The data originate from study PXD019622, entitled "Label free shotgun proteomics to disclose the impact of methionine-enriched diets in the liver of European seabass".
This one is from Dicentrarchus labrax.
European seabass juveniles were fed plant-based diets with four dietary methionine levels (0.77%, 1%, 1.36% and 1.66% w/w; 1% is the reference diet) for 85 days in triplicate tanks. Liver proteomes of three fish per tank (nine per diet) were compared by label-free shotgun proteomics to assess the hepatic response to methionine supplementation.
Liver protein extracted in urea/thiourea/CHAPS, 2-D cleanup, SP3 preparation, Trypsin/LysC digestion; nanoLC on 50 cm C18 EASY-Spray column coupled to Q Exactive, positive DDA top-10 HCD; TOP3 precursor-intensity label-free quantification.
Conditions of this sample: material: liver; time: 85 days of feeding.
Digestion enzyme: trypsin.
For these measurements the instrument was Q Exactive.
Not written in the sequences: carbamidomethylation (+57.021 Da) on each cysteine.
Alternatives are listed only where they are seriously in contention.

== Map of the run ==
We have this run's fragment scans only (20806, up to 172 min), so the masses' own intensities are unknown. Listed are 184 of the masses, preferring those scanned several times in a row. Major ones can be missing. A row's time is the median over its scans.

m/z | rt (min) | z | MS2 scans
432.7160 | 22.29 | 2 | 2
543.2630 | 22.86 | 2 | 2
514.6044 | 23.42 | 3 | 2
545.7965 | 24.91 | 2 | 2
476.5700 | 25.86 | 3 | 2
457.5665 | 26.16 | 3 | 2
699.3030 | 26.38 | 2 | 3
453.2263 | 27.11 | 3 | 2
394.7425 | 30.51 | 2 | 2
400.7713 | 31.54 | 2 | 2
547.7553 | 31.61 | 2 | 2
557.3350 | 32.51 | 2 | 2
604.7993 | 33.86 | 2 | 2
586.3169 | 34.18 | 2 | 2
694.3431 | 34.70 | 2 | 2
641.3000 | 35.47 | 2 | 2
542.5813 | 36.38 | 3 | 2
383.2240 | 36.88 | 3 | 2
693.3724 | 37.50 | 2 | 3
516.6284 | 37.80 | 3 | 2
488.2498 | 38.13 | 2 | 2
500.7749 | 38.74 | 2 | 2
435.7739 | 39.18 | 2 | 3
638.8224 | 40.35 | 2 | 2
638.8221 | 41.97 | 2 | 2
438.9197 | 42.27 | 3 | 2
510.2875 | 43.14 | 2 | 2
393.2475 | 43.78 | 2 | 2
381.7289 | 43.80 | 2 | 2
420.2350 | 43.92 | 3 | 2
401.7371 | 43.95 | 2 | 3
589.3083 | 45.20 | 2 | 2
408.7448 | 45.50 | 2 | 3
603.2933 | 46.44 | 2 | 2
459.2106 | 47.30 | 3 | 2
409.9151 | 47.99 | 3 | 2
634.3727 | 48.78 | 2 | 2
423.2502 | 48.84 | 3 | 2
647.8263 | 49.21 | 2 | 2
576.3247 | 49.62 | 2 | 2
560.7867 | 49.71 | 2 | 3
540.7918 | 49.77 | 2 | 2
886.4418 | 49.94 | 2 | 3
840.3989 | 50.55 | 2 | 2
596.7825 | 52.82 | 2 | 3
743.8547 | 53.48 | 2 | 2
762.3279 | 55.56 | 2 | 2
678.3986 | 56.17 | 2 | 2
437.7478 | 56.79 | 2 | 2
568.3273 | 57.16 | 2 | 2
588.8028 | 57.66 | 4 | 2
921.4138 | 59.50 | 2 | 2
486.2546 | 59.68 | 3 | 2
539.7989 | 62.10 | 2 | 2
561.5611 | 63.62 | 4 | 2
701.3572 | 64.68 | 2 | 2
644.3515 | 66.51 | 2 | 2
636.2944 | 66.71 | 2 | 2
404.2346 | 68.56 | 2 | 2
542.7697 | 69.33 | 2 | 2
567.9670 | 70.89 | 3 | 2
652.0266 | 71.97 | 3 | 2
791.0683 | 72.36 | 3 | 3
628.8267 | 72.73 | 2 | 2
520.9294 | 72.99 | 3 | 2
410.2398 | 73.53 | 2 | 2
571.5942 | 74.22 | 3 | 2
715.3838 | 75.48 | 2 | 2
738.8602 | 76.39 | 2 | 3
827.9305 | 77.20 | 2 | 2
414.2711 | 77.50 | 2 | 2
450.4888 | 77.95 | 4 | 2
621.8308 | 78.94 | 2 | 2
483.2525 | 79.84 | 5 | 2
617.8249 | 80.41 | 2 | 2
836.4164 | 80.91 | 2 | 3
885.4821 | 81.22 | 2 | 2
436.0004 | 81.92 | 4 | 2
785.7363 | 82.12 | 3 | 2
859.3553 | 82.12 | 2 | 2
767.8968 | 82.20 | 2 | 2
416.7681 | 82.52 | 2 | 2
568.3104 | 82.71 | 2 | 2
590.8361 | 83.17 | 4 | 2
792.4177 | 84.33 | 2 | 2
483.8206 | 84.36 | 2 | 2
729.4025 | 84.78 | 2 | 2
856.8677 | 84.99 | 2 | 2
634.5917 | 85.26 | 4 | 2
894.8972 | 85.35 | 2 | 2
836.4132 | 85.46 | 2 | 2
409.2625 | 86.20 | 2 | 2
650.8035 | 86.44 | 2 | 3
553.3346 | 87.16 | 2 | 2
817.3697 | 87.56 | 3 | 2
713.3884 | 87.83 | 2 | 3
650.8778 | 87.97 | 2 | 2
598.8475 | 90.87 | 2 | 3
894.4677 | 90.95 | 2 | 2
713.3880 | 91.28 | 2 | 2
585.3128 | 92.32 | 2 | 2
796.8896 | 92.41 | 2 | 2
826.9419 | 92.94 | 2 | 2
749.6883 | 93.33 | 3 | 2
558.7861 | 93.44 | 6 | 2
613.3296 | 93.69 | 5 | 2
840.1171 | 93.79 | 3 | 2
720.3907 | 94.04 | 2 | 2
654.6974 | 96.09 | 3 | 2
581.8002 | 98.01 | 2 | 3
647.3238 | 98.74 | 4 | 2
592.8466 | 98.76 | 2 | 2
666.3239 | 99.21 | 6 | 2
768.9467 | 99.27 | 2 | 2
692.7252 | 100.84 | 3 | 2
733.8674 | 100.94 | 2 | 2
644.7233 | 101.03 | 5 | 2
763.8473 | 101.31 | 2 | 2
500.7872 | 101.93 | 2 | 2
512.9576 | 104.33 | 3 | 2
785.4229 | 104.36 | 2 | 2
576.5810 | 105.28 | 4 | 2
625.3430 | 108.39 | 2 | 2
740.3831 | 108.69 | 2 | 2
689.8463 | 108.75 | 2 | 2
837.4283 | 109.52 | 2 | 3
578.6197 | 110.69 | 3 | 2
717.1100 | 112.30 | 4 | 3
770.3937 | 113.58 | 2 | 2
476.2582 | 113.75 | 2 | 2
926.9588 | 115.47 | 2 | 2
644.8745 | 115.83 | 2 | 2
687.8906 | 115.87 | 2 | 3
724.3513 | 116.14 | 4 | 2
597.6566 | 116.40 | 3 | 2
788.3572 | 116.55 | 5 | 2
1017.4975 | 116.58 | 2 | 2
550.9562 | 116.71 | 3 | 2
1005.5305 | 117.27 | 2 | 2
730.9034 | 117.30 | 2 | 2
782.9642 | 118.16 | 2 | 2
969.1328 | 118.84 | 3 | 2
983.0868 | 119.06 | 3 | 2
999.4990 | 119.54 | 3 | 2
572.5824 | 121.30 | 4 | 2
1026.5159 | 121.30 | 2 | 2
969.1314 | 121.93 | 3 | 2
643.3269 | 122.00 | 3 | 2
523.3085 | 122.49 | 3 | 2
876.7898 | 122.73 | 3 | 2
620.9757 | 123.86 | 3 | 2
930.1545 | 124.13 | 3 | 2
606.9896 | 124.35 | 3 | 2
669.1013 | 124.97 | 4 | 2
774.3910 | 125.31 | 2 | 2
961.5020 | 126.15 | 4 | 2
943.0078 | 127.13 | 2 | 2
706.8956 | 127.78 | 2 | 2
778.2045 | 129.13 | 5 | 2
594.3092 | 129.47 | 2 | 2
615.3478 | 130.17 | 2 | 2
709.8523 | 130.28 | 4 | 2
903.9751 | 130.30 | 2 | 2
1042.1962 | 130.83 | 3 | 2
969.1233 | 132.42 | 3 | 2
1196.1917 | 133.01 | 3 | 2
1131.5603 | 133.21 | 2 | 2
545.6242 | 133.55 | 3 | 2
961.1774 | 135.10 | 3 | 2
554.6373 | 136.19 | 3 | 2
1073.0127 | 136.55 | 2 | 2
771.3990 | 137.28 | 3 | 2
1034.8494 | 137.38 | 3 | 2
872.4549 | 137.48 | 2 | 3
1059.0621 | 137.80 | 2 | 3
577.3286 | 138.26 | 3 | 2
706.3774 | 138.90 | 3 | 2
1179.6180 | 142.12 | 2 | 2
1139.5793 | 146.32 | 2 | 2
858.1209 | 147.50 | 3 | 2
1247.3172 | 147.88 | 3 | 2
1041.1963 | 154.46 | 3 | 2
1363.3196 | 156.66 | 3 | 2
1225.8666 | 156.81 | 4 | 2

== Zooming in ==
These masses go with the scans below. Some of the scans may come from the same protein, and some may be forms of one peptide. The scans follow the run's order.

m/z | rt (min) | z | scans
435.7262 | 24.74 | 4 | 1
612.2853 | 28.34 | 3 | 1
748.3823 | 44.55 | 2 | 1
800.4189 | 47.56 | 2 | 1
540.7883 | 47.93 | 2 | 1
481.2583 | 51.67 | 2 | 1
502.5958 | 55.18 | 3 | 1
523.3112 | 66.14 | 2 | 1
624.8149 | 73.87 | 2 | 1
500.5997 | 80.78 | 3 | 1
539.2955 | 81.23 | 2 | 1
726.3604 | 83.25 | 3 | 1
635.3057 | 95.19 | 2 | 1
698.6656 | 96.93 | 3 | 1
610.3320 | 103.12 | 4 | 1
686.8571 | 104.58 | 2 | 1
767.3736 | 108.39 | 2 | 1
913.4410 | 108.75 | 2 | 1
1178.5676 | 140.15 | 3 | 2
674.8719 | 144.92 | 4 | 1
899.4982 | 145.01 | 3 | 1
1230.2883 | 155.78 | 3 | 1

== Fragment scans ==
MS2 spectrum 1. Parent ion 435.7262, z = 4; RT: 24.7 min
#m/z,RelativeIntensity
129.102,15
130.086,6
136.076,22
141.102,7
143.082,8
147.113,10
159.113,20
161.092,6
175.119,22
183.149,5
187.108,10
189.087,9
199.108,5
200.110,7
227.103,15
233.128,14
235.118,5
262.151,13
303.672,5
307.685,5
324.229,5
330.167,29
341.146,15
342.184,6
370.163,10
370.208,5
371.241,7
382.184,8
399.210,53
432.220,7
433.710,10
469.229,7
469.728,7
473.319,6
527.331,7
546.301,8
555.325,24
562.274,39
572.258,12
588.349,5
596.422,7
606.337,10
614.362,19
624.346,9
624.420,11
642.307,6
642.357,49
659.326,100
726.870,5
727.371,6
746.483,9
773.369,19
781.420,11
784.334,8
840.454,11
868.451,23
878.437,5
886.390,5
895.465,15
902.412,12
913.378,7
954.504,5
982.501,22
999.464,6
Candidates, best first: {"VSTSRPLPENPYHSR": "secure, 99%"}
Fragment annotation: 175.119 y(1) | 262.151 y(2) | 399.210 y(3) | 200.110 y(3)²⁺ | 562.274 y(4) | 659.326 y(5) | 330.167 y(5)²⁺ | 773.369 y(6) | 902.412 y(7) | 999.464 y(8) | 726.870 y(12)²⁺ | 187.108 b(2) | 382.184 y(3)-NH3 | 159.113 a(2) | 161.092 internal ST-CO | 189.087 internal ST | 199.108 internal PE-CO | 227.103 internal PE | 341.146 internal PEN | 432.220 internal STSR | 136.076 Y immonium | 727.371 y(12)²⁺ 13C

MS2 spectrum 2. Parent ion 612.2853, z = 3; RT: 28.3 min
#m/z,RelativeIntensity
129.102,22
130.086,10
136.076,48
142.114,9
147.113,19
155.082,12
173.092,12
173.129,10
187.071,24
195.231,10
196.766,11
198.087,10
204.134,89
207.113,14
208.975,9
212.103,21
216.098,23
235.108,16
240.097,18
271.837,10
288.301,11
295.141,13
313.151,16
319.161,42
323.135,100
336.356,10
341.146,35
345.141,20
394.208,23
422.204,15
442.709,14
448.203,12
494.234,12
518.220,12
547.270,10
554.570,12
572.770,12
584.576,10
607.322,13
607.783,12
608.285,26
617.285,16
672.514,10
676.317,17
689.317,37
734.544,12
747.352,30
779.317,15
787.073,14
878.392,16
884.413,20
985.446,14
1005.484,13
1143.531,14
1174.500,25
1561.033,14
Candidates, best first: {"EGATVYATGTHAEVEDGK": "secure, 99%"}
Fragment annotation: 147.113 y(1) | 204.134 y(2) | 319.161 y(3) | 448.203 y(4) | 547.270 y(5) | 676.317 y(6) | 747.352 y(7) | 884.413 y(8) | 442.709 y(8)²⁺ | 1143.531 y(11) | 607.783 y(12)²⁺ | 689.317 y(13)²⁺ | 187.071 b(2) | 129.102 y(1)-H2O | 130.086 y(1)-NH3 | 240.097 b(3)-H2O | 341.146 b(4)-H2O | 155.082 internal AT-H2O | 173.092 internal AT | 207.113 internal YA-CO | 235.108 internal YA | 136.076 Y immonium

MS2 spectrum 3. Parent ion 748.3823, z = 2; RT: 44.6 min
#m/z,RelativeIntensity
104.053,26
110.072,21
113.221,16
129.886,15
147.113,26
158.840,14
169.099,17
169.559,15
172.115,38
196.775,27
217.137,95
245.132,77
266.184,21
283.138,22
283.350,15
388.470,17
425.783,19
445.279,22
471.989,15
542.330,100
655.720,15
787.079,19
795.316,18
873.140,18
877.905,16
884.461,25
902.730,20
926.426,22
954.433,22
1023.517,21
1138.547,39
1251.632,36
Candidates, best first: {"MLLDSEQHPGQLK": "secure, 99%"}
Fragment annotation: 147.113 y(1) | 445.279 y(4) | 542.330 y(5) | 1023.517 y(9) | 1138.547 y(10) | 1251.632 y(11) | 245.132 b(2) | 954.433 b(8) | 217.137 a(2) | 283.138 internal PGQ | 104.053 M immonium | 110.072 H immonium

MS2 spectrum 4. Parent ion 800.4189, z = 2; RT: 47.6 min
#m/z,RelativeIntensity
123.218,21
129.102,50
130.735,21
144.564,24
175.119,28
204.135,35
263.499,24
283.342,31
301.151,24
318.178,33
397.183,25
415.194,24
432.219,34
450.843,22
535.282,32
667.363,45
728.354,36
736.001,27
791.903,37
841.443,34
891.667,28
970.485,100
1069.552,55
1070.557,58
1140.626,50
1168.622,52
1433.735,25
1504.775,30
Candidates, best first: {"REEIAEIEVVNNGK": "secure, 99%"}
Fragment annotation: 204.135 y(2) | 318.178 y(3) | 432.219 y(4) | 415.194 b(3) | 728.354 b(6) | 841.443 b(7) | 970.485 b(8) | 1069.552 b(9) | 535.282 b(9)²⁺ | 1168.622 b(10) | 129.102 y(1)-H2O | 301.151 y(3)-NH3 | 397.183 b(3)-H2O | 1140.626 a(10) | 791.903 prec-NH3²⁺ | 1070.557 b(9) 13C

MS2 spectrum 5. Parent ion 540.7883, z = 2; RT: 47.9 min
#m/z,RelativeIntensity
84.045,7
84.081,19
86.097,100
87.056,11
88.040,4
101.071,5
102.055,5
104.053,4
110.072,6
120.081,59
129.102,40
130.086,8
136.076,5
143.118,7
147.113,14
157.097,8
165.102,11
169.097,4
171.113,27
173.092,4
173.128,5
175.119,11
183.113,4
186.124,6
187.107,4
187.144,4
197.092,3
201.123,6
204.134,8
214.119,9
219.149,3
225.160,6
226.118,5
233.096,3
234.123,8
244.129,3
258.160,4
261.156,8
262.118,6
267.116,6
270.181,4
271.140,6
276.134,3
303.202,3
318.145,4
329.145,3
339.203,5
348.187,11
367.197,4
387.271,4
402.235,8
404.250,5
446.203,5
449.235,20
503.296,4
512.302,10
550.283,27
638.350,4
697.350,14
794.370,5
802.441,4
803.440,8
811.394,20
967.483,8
Candidates, best first: {"LGVNFTTSNK": "secure, 99%"}
Fragment annotation: 147.113 y(1) | 261.156 y(2) | 348.187 y(3) | 449.235 y(4) | 550.283 y(5) | 697.350 y(6) | 811.394 y(7) | 967.483 y(9) | 171.113 b(2) | 270.181 b(3) | 129.102 y(1)-H2O | 130.086 y(1)-NH3 | 244.129 y(2)-NH3 | 794.370 y(7)-NH3 | 367.197 b(4)-NH3 | 143.118 a(2) | 157.097 internal GV | 186.124 internal VN-CO | 214.119 internal VN | 234.123 internal NF-CO | 262.118 internal NF | 271.140 internal GVN | 84.081 K-NH3 immonium | 86.097 L/I immonium | 87.056 N immonium | 120.081 F immonium

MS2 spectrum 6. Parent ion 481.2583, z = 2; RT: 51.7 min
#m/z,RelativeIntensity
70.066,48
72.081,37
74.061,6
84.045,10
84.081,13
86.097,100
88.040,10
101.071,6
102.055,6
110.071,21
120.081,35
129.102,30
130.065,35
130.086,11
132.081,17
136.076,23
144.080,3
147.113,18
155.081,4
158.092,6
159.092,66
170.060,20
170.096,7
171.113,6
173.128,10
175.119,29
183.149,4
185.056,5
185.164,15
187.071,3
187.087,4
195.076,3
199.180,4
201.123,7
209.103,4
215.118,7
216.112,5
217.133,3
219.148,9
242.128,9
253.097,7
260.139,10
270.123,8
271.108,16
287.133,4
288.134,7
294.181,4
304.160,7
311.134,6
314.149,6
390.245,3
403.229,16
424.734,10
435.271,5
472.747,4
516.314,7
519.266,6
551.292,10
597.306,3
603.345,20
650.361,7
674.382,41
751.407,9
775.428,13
Candidates, best first: {"WTASIVER": "secure, 99%"}
Fragment annotation: 175.119 y(1) | 304.160 y(2) | 403.229 y(3) | 516.314 y(4) | 603.345 y(5) | 674.382 y(6) | 775.428 y(7) | 288.134 b(2) | 158.092 y(1)-NH3 | 287.133 y(2)-NH3 | 270.123 b(2)-H2O | 260.139 a(2) | 472.747 prec-NH3²⁺ | 173.128 internal SI-CO | 201.123 internal SI | 72.081 V immonium | 74.061 T immonium | 84.045 E-H2O immonium | 86.097 L/I immonium | 102.055 E immonium | 159.092 W immonium

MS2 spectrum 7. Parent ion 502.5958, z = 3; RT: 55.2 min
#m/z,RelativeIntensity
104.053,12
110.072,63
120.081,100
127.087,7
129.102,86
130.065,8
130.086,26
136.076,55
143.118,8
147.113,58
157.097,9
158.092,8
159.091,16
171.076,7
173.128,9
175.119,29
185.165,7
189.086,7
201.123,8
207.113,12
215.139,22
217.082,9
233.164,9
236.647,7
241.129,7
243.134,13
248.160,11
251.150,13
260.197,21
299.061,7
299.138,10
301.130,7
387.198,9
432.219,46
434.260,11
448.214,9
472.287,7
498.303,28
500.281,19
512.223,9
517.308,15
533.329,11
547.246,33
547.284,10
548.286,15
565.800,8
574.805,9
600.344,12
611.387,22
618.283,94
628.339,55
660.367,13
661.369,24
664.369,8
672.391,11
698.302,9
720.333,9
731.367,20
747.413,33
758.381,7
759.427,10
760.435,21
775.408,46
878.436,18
Candidates, best first: {"TRELQFLADQER": "secure, 99%"}
Fragment annotation: 175.119 y(1) | 432.219 y(3) | 547.246 y(4) | 618.283 y(5) | 731.367 y(6) | 878.436 y(7) | 387.198 b(3) | 500.281 b(4) | 628.339 b(5) | 775.408 b(6) | 158.092 y(1)-NH3 | 301.130 y(5)-NH3²⁺ | 241.129 b(2)-NH3 | 758.381 b(6)-NH3 | 472.287 a(4) | 600.344 a(5) | 747.413 a(6) | 120.081 F immonium
Likely co-fragmented peptide: RLIDLHSPSEIVK (3+, m/z 502.96): 147.113 y(1) | 498.303 b(4) | 611.387 b(5) | 672.391 y(6) | 759.427 y(7)

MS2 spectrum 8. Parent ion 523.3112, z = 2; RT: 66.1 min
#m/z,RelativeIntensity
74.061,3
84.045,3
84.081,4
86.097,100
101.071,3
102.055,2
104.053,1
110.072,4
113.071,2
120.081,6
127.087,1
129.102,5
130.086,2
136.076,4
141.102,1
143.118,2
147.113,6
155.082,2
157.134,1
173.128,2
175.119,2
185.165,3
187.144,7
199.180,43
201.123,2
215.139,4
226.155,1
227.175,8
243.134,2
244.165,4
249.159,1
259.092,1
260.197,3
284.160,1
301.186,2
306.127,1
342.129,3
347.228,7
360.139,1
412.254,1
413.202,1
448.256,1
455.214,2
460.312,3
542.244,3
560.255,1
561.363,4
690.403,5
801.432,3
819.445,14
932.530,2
Candidates, best first: {"IIEETLSLK": "secure, 99%"}
Fragment annotation: 147.113 y(1) | 260.197 y(2) | 347.228 y(3) | 460.312 y(4) | 561.363 y(5) | 690.403 y(6) | 819.445 y(7) | 932.530 y(8) | 227.175 b(2) | 129.102 y(1)-H2O | 130.086 y(1)-NH3 | 801.432 y(7)-H2O | 199.180 a(2) | 173.128 internal LS-CO | 187.144 internal TL-CO | 201.123 internal LS | 215.139 internal TL | 243.134 internal IE | 259.092 internal EE | 342.129 internal EET-H2O | 360.139 internal EET | 74.061 T immonium | 84.045 E-H2O immonium | 84.081 K-NH3 immonium | 86.097 L/I immonium | 102.055 E immonium

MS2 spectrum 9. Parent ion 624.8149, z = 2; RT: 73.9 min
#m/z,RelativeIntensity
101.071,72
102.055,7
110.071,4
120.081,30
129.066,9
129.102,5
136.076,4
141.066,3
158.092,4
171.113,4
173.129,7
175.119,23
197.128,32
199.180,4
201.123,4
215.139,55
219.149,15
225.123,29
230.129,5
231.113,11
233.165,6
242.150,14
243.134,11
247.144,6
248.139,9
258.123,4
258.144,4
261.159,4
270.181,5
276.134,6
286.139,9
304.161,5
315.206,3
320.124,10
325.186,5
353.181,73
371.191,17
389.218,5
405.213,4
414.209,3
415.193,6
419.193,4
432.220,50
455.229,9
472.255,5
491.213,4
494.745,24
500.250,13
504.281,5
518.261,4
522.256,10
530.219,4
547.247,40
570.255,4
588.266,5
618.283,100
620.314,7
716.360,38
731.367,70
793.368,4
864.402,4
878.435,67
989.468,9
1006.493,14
Against scan 7, the neutral mass is about 257.15 Da lighter. Shared peaks include that scan's y(1), y(3), y(4), y(5), y(6) and y(7). Moved by the same mass: that scan's b(4) to 243.134 (b(2) here), b(5) to 371.191 (b(3) here), b(6) to 518.261 (b(4) here).
Candidates, best first: {"ELQFLADQER": "secure, 99%"}
Fragment annotation: 175.119 y(1) | 304.161 y(2) | 432.220 y(3) | 547.247 y(4) | 618.283 y(5) | 731.367 y(6) | 878.435 y(7) | 1006.493 y(8) | 243.134 b(2) | 371.191 b(3) | 518.261 b(4) | 158.092 y(1)-NH3 | 414.209 y(3)-H2O | 415.193 y(3)-NH3 | 530.219 y(4)-NH3 | 989.468 y(8)-NH3 | 494.745 y(8)-H2O²⁺ | 225.123 b(2)-H2O | 353.181 b(3)-H2O | 500.250 b(4)-H2O | 102.055 a(1) | 215.139 a(2) | 233.165 internal FL-CO | 242.150 internal LQ | 248.139 internal QF-CO | 261.159 internal FL | 276.134 internal QF | 389.218 internal LQF | 101.071 Q immonium | 120.081 F immonium

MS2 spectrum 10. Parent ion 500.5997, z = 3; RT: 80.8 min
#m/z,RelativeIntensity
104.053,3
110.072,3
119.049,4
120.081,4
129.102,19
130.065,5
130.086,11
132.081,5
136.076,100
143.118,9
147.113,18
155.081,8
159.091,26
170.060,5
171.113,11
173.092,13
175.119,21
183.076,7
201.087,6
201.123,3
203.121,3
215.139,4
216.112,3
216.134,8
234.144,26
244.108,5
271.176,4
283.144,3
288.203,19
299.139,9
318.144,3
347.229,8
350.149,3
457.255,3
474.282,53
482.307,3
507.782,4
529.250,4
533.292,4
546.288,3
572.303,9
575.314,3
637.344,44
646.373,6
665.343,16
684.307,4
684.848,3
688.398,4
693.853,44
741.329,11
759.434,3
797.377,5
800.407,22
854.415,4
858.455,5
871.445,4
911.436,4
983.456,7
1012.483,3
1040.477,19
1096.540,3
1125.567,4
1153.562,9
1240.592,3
Candidates, best first: {"LGWERPDLGELSK": "secure, 99%"}
Fragment annotation: 147.113 y(1) | 234.144 y(2) | 347.229 y(3) | 533.292 y(5) | 646.373 y(6) | 858.455 y(8) | 507.782 y(9)²⁺ | 572.303 y(10)²⁺ | 665.343 y(11)²⁺ | 693.853 y(12)²⁺ | 171.113 b(2) | 854.415 b(7) | 1153.562 b(10) | 129.102 y(1)-H2O | 130.086 y(1)-NH3 | 216.134 y(2)-H2O | 684.848 y(12)-H2O²⁺ | 143.118 a(2) | 1125.567 a(10) | 529.250 internal GWER | 159.091 W immonium
Likely co-fragmented peptide: EAYYWLR (2+, m/z 500.75): 175.119 y(1) | 201.087 b(2) | 288.203 y(2) | 474.282 y(3) | 637.344 y(4) | 800.407 y(5) | 871.445 y(6)

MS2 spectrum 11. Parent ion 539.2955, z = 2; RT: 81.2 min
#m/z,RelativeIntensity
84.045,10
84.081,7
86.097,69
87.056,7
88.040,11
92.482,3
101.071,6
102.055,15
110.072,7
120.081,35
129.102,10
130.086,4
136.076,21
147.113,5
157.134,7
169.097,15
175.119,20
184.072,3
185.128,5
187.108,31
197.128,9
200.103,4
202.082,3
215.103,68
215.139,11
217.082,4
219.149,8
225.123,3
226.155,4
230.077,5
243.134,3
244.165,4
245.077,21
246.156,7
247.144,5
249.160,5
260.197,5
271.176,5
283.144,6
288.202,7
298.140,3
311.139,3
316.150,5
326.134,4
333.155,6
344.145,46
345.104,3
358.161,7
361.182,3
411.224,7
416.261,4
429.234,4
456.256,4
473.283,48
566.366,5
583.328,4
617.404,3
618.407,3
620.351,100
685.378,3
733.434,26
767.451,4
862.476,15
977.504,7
Candidates, best first: unknown

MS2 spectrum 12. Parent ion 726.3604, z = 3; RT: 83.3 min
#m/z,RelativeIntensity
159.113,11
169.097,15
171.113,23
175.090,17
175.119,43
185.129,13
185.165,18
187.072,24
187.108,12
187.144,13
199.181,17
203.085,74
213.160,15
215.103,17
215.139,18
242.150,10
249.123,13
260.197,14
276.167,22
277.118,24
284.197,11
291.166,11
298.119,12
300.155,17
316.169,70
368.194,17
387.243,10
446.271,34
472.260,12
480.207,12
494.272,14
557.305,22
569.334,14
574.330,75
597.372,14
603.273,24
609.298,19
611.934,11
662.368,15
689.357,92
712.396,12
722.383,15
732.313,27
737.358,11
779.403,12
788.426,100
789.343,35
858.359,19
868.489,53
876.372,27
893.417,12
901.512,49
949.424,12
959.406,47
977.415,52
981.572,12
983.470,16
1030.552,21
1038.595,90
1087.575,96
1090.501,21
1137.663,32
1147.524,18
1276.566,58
Candidates, best first: {"RESTEEGSTLGELVDQGITR": "secure, 99%"}
Fragment annotation: 175.119 y(1) | 276.167 y(2) | 446.271 y(4) | 574.330 y(5) | 689.357 y(6) | 788.426 y(7) | 901.512 y(8) | 1030.552 y(9) | 1087.575 y(10) | 603.273 b(5) | 732.313 b(6) | 789.343 b(7) | 876.372 b(8) | 977.415 b(9) | 1090.501 b(10) | 1147.524 b(11) | 1276.566 b(12) | 557.305 y(5)-NH3 | 858.359 b(8)-H2O | 959.406 b(9)-H2O | 480.207 b(9)-H2O²⁺ | 949.424 a(9) | 171.113 internal LG | 185.165 internal LV-CO | 187.072 internal EG | 187.108 internal VD-CO | 187.144 internal TL-CO | 213.160 internal LV | 215.103 internal VD | 215.139 internal TL | 300.155 internal LGE
Likely co-fragmented peptide: MALVGLGVDHTVLK (2+, m/z 726.92): 203.085 b(2) | 260.197 y(2) | 316.169 b(3) | 472.260 b(5) | 597.372 y(5) | 712.396 y(6) | 868.489 y(8) | 981.572 y(9) | 1038.595 y(10) | 1137.663 y(11)

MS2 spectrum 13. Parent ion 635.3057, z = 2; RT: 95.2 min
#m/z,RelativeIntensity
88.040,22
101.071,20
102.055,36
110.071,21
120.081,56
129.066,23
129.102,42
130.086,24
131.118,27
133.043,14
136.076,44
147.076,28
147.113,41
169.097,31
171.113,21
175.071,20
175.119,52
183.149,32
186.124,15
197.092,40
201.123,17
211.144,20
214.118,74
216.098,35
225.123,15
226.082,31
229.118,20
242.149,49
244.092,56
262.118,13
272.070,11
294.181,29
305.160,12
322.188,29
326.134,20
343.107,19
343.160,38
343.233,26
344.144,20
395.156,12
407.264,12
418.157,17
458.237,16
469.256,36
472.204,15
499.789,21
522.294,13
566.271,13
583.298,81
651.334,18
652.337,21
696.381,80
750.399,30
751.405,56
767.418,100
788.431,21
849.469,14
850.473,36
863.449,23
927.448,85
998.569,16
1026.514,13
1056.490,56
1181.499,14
Candidates, best first: {"VNECALNFFR": "secure, 99%"}
Fragment annotation: 175.119 y(1) | 322.188 y(2) | 469.256 y(3) | 583.298 y(4) | 696.381 y(5) | 767.418 y(6) | 927.448 y(7) | 1056.490 y(8) | 214.118 b(2) | 343.160 b(3) | 305.160 y(2)-NH3 | 566.271 y(4)-NH3 | 750.399 y(6)-NH3 | 197.092 b(2)-NH3 | 326.134 b(3)-NH3 | 186.124 a(2) | 216.098 internal NE-CO | 226.082 internal NE-H2O | 244.092 internal NE | 262.118 internal NF | 102.055 E immonium | 120.081 F immonium | 133.043 C(cam) immonium
Likely co-fragmented peptide: SSNEVVEDLFK (2+, m/z 633.81): 147.113 y(1) | 175.071 b(2) | 294.181 y(2) | 407.264 y(3) | 418.157 b(4) | 522.294 y(4) | 651.334 y(5) | 849.469 y(7)

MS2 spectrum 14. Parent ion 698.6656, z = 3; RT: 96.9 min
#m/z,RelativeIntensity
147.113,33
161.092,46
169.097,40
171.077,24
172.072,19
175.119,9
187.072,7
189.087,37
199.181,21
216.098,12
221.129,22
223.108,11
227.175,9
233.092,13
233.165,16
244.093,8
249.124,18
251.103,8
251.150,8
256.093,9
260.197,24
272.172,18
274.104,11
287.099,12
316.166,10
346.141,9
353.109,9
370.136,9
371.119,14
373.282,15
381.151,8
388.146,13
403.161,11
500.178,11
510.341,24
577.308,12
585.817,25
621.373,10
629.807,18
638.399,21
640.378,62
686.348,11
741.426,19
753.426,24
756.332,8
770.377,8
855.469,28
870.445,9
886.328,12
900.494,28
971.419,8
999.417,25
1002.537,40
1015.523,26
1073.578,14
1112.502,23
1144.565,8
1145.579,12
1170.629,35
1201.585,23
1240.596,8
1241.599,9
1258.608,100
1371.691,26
Candidates, best first: {"STNGDTFLGGEDFDQHLLK": "secure, 99%"}
Fragment annotation: 147.113 y(1) | 260.197 y(2) | 373.282 y(3) | 510.341 y(4) | 638.399 y(5) | 753.426 y(6) | 900.494 y(7) | 1015.523 y(8) | 1144.565 y(9) | 1201.585 y(10) | 1258.608 y(11) | 629.807 y(11)²⁺ | 1371.691 y(12) | 686.348 y(12)²⁺ | 189.087 b(2) | 621.373 y(5)-NH3 | 1240.596 y(11)-H2O | 171.077 b(2)-H2O | 161.092 a(2) | 172.072 internal NG | 187.072 internal GE | 216.098 internal TN | 221.129 internal TF-CO | 244.093 internal DQ | 249.124 internal TF | 251.150 internal HL | 256.093 internal GDT-H2O | 274.104 internal GDT | 287.099 internal NGD | 381.151 internal DQH | 388.146 internal TNGD | 1241.599 y(11)-H2O 13C
Likely co-fragmented peptide: LLPAFNTPTGIPR (2+, m/z 698.90): 175.119 y(1) | 227.175 b(2) | 272.172 y(2) | 640.378 y(6) | 741.426 y(7) | 855.469 y(8) | 1002.537 y(9) | 1073.578 y(10) | 1170.629 y(11)

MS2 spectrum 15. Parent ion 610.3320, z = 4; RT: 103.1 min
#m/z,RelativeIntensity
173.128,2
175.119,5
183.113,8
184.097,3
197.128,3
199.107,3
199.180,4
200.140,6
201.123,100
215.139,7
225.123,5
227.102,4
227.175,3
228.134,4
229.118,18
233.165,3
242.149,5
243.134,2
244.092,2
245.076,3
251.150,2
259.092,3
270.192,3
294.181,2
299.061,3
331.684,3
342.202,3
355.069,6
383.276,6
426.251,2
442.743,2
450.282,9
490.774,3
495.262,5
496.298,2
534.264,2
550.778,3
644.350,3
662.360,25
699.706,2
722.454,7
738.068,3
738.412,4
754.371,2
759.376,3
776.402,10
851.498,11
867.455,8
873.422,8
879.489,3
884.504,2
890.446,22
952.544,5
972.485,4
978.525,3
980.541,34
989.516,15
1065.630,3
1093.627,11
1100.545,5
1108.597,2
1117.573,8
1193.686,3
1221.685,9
Candidates, best first: {"DILLRPELEEIQVNNPDRFK": "probable, 90%"}
Fragment annotation: 294.181 y(2) | 450.282 y(3) | 662.360 y(5) | 331.684 y(5)²⁺ | 776.402 y(6) | 890.446 y(7) | 989.516 y(8) | 495.262 y(8)²⁺ | 1117.573 y(9) | 699.706 y(17)³⁺ | 229.118 b(2) | 342.202 b(3) | 644.350 y(5)-H2O | 759.376 y(6)-NH3 | 873.422 y(7)-NH3 | 972.485 y(8)-NH3 | 1100.545 y(9)-NH3 | 550.778 y(9)-NH3²⁺ | 201.123 a(2) | 199.107 internal PE-CO | 199.180 internal IL-CO | 200.140 internal QV-CO | 215.139 internal EL-CO | 225.123 internal EL-H2O | 227.102 internal PE | 227.175 internal IL | 228.134 internal QV | 242.149 internal IQ | 243.134 internal EL | 259.092 internal EE | 270.192 internal LR | 383.276 internal LLR

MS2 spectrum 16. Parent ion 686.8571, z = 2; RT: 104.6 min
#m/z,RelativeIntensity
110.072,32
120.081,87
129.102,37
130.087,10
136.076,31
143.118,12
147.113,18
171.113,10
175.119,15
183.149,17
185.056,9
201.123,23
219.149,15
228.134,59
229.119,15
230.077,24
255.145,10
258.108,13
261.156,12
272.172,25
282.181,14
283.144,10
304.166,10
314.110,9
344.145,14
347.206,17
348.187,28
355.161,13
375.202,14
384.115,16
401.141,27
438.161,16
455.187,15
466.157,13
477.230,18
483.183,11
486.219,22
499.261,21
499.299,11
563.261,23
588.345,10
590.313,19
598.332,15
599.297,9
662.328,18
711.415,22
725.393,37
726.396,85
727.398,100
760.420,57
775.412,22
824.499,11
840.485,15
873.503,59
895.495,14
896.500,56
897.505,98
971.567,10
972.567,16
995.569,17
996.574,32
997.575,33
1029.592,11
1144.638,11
Candidates, best first: {"DNNGVIGLLESNK": "secure, 99%"}
Fragment annotation: 147.113 y(1) | 261.156 y(2) | 348.187 y(3) | 477.230 y(4) | 590.313 y(5) | 760.420 y(7) | 873.503 y(8) | 972.567 y(9) | 1029.592 y(10) | 230.077 b(2) | 401.141 b(4) | 129.102 y(1)-H2O | 130.087 y(1)-NH3 | 384.115 b(4)-NH3 | 483.183 b(5)-NH3

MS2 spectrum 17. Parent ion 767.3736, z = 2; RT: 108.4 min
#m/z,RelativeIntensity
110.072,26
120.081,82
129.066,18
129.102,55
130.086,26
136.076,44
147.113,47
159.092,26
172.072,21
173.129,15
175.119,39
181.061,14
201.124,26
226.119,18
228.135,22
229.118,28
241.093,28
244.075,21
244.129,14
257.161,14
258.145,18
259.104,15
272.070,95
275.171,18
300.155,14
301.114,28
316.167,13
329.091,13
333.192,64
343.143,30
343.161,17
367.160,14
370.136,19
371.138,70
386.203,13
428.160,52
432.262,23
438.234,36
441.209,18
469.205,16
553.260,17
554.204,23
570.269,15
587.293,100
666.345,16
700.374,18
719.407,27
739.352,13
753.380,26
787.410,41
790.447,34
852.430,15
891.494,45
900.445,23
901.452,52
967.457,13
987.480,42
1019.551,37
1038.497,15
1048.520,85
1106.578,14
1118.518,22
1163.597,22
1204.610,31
Candidates, best first: {"GNSAGVFNSLPWER": "secure, 99%"}
Fragment annotation: 175.119 y(1) | 587.293 y(4) | 700.374 y(5) | 787.410 y(6) | 901.452 y(7) | 1048.520 y(8) | 1204.610 y(10) | 172.072 b(2) | 259.104 b(3) | 570.269 y(4)-NH3 | 241.093 b(3)-H2O | 370.136 b(5)-NH3 | 469.205 b(6)-NH3 | 228.135 internal AGV | 120.081 F immonium | 159.092 W immonium

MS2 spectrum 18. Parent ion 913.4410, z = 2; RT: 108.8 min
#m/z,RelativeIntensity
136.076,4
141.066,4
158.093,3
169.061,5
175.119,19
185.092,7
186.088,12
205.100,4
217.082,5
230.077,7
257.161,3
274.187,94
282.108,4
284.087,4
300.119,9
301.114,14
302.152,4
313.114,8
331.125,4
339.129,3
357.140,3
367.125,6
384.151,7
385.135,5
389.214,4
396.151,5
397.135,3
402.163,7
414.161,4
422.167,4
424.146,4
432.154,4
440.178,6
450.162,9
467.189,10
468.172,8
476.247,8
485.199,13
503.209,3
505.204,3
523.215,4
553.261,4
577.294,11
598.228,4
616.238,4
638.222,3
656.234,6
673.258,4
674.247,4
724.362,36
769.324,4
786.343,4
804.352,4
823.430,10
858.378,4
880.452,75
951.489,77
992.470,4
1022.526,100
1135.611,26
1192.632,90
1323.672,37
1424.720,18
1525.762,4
Candidates, best first: {"ANDTTMGLAAGVFTSDVR": "secure, 99%"}
Fragment annotation: 175.119 y(1) | 274.187 y(2) | 389.214 y(3) | 476.247 y(4) | 577.294 y(5) | 724.362 y(6) | 823.430 y(7) | 880.452 y(8) | 951.489 y(9) | 1022.526 y(10) | 1135.611 y(11) | 1192.632 y(12) | 1323.672 y(13) | 1424.720 y(14) | 1525.762 y(15) | 186.088 b(2) | 301.114 b(3) | 402.163 b(4) | 503.209 b(5) | 804.352 b(8) | 257.161 y(2)-NH3 | 169.061 b(2)-NH3 | 284.087 b(3)-NH3 | 384.151 b(4)-H2O | 385.135 b(4)-NH3 | 485.199 b(5)-H2O | 616.238 b(6)-H2O | 673.258 b(7)-H2O | 674.247 b(7)-NH3 | 786.343 b(8)-H2O | 158.093 a(2) | 217.082 internal DT | 230.077 internal ND | 302.152 internal MGL | 313.114 internal NDT-H2O | 331.125 internal NDT

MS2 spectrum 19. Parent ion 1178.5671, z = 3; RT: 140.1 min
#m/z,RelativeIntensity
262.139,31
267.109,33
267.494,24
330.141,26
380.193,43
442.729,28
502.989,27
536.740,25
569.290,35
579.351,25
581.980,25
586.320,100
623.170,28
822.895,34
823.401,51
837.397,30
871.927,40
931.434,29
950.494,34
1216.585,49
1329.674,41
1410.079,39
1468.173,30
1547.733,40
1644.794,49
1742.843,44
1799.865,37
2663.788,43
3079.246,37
Candidates, best first: {"EHLPPPSEDTLILMCGPPPMIQFACNPNLDK with an M+2 precursor": "probable, 90%"}
Fragment annotation: 262.139 y(2) | 586.320 y(5) | 931.434 y(8) | 1547.733 y(13) | 1644.794 y(14) | 822.895 y(14)²⁺ | 267.109 b(2) | 380.193 b(3) | 1216.585 b(11) | 1329.674 b(12) | 569.290 y(5)-NH3 | 823.401 y(14)²⁺ 13C

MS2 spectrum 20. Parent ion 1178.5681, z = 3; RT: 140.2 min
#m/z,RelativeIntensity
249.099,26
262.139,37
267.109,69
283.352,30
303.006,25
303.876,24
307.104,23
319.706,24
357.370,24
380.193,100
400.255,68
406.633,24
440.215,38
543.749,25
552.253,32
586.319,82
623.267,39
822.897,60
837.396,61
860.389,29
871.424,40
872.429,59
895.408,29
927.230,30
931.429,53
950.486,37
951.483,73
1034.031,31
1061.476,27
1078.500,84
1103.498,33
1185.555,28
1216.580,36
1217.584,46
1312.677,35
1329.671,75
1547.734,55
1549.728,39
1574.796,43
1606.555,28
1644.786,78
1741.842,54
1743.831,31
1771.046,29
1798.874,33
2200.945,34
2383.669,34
Candidates, best first: {"EHLPPPSEDTLILMCGPPPMIQFACNPNLDK with an M+2 precursor": "probable, 90%"}
Fragment annotation: 262.139 y(2) | 586.319 y(5) | 860.389 y(7) | 931.429 y(8) | 1078.500 y(9) | 1547.734 y(13) | 1644.786 y(14) | 822.897 y(14)²⁺ | 1741.842 y(15) | 871.424 y(15)²⁺ | 1798.874 y(16) | 267.109 b(2) | 380.193 b(3) | 1103.498 b(10) | 552.253 b(10)²⁺ | 1216.580 b(11) | 1329.671 b(12) | 1061.476 y(9)-NH3 | 249.099 b(2)-H2O | 440.215 internal PNLD | 623.267 internal PPPSED | 1217.584 b(11) 13C

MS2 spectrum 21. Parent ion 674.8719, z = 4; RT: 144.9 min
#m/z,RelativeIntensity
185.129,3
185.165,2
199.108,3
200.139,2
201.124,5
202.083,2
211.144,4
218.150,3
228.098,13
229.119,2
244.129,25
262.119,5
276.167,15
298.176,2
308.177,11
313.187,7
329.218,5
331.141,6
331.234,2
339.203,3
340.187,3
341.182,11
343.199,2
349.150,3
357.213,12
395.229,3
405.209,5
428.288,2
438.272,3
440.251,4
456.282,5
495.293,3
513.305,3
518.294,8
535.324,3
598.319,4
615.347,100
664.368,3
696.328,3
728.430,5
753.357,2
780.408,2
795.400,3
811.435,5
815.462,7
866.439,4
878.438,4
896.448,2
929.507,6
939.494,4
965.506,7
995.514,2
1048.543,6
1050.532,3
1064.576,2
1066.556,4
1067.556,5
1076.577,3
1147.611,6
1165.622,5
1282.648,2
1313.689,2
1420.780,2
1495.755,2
Candidates, best first: {"TAALVGISTAADHIVTVFNSLPLETR": "secure, 99%"}
Fragment annotation: 276.167 y(2) | 405.209 y(3) | 518.294 y(4) | 615.347 y(5) | 308.177 y(5)²⁺ | 728.430 y(6) | 815.462 y(7) | 929.507 y(8) | 1076.577 y(9) | 244.129 b(3) | 357.213 b(4) | 456.282 b(5) | 513.305 b(6) | 1420.780 b(15) | 598.319 y(5)-NH3 | 339.203 b(4)-H2O | 438.272 b(5)-H2O | 495.293 b(6)-H2O | 329.218 a(4) | 428.288 a(5) | 185.129 internal AL | 201.124 internal IS | 202.083 internal NS | 211.144 internal LP | 262.119 internal FN | 298.176 internal SLP | 331.141 internal FNS-H2O | 340.187 internal PLE | 349.150 internal FNS

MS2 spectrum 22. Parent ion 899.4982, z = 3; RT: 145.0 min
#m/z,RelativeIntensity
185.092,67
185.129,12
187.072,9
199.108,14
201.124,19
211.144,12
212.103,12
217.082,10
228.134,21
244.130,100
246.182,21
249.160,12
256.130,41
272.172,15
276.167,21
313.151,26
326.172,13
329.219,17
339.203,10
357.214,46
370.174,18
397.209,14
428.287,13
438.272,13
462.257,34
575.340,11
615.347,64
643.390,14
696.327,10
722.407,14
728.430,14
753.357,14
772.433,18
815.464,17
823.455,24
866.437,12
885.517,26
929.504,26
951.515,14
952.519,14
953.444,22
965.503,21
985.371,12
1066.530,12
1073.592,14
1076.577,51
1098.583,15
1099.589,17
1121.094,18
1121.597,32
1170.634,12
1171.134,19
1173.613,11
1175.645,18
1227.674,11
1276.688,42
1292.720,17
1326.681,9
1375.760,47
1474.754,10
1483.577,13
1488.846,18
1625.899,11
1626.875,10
The same neutral mass as scan 21, in a different charge state and at about the same time. The peaks in common include that scan's b(3), b(4), y(2), y(5), y(6), y(7), y(8) and y(9).
Candidates, best first: {"TAALVGISTAADHIVTVFNSLPLETR": "probable, 90%"}
Fragment annotation: 276.167 y(2) | 615.347 y(5) | 728.430 y(6) | 815.464 y(7) | 929.504 y(8) | 1076.577 y(9) | 1175.645 y(10) | 1276.688 y(11) | 1375.760 y(12) | 1488.846 y(13) | 1625.899 y(14) | 1121.094 y(21)²⁺ | 1170.634 y(22)²⁺ | 244.130 b(3) | 357.214 b(4) | 339.203 b(4)-H2O | 438.272 b(5)-H2O | 329.219 a(4) | 185.129 internal AL | 187.072 internal AD | 201.124 internal IS | 211.144 internal LP | 1121.597 y(21)²⁺ 13C | 1171.134 y(22)²⁺ 13C

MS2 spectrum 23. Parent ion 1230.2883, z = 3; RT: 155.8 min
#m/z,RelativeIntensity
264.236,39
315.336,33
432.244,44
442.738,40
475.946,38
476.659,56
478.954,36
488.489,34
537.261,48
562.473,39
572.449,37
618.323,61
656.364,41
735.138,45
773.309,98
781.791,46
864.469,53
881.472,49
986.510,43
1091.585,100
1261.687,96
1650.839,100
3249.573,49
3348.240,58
Candidates, best first: {"EGSVSIVGAVSPPGGDFSDPVTSATLGIVQVFWGLDK": "uncertain, 60%"}
Fragment annotation: 432.244 y(4) | 618.323 y(5) | 1091.585 y(9) | 1261.687 y(11) | 986.510 b(11) | 881.472 b(10)-H2O

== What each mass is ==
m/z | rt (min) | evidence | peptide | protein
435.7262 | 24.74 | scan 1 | VSTSRPLPENPYHSR | ndufa8
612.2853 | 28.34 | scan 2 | EGATVYATGTHAEVEDGK | pycr1b
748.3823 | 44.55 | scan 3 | MLLDSEQHPGQLK | pycr1b
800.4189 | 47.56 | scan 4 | REEIAEIEVVNNGK | Aldehyde dehydrogenase 9 family, member A1b (A0A8P4KI66)
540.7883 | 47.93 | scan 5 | LGVNFTTSNK | a variant or close relative of pycr1b
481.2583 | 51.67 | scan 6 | WTASIVER | Dynein light chain Tctex-type 1 (A0A8C4DER4)
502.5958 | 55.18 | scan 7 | TRELQFLADQER | pycr1b
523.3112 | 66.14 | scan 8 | IIEETLSLK | arpc2
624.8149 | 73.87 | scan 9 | ELQFLADQER | pycr1b
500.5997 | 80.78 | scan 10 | LGWERPDLGELSK | ndufa8
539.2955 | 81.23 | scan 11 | unlabelled | -
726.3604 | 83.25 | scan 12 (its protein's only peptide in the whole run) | RESTEEGSTLGELVDQGITR | dap3 (rests on one peptide)
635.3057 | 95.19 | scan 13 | VNECALNFFR | ndufa8
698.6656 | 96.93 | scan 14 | STNGDTFLGGEDFDQHLLK | hspa9
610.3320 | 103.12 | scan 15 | DILLRPELEEIQVNNPDRFK | NADH-cytochrome b5 reductase (A0A8C4I1R2)
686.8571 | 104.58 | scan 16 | DNNGVIGLLESNK | Regulator of chromosome condensation 1 (A0A8C4HCI0)
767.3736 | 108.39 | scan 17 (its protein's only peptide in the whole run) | GNSAGVFNSLPWER | man2c1 (rests on one peptide)
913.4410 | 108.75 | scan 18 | ANDTTMGLAAGVFTSDVR | Aldehyde dehydrogenase 9 family, member A1b (A0A8P4KI66)
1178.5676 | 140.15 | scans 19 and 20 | EHLPPPSEDTLILMCGPPPMIQFACNPNLDK with an M+2 precursor | NADH-cytochrome b5 reductase (A0A8C4I1R2)
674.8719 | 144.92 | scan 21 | TAALVGISTAADHIVTVFNSLPLETR | Palmitoyl-protein thioesterase ABHD10, mitochondrial (A0A8P4KE15)
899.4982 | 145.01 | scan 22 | TAALVGISTAADHIVTVFNSLPLETR | Palmitoyl-protein thioesterase ABHD10, mitochondrial (A0A8P4KE15)
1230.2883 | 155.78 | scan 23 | EGSVSIVGAVSPPGGDFSDPVTSATLGIVQVFWGLDK (uncertain) | ATP6V1A, if the peptide is right

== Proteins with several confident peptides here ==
- Scans 1, 10 and 13: 3 peptides of NADH dehydrogenase [ubiquinone] 1 alpha subcomplex subunit 8 (ndufa8, A0A8P4KGE9). These scans cover residues 62-71, 114-126 and 130-144 of its 171 residues.
- Scans 2, 3, 5, 7 and 9: 5 peptides of Pyrroline-5-carboxylate reductase (pycr1b, A0A8C4GR59) or of its close relatives.
- Scans 4 and 18: 2 peptides of Aldehyde dehydrogenase 9 family, member A1b (A0A8P4KI66). These scans cover residues 111-124 and 464-481 of its 546 residues.
- Scans 15, 19 and 20: 2 peptides of NADH-cytochrome b5 reductase (LOC127359285, A0A8C4I1R2). These scans cover residues 228-247 and 273-303 of its 314 residues.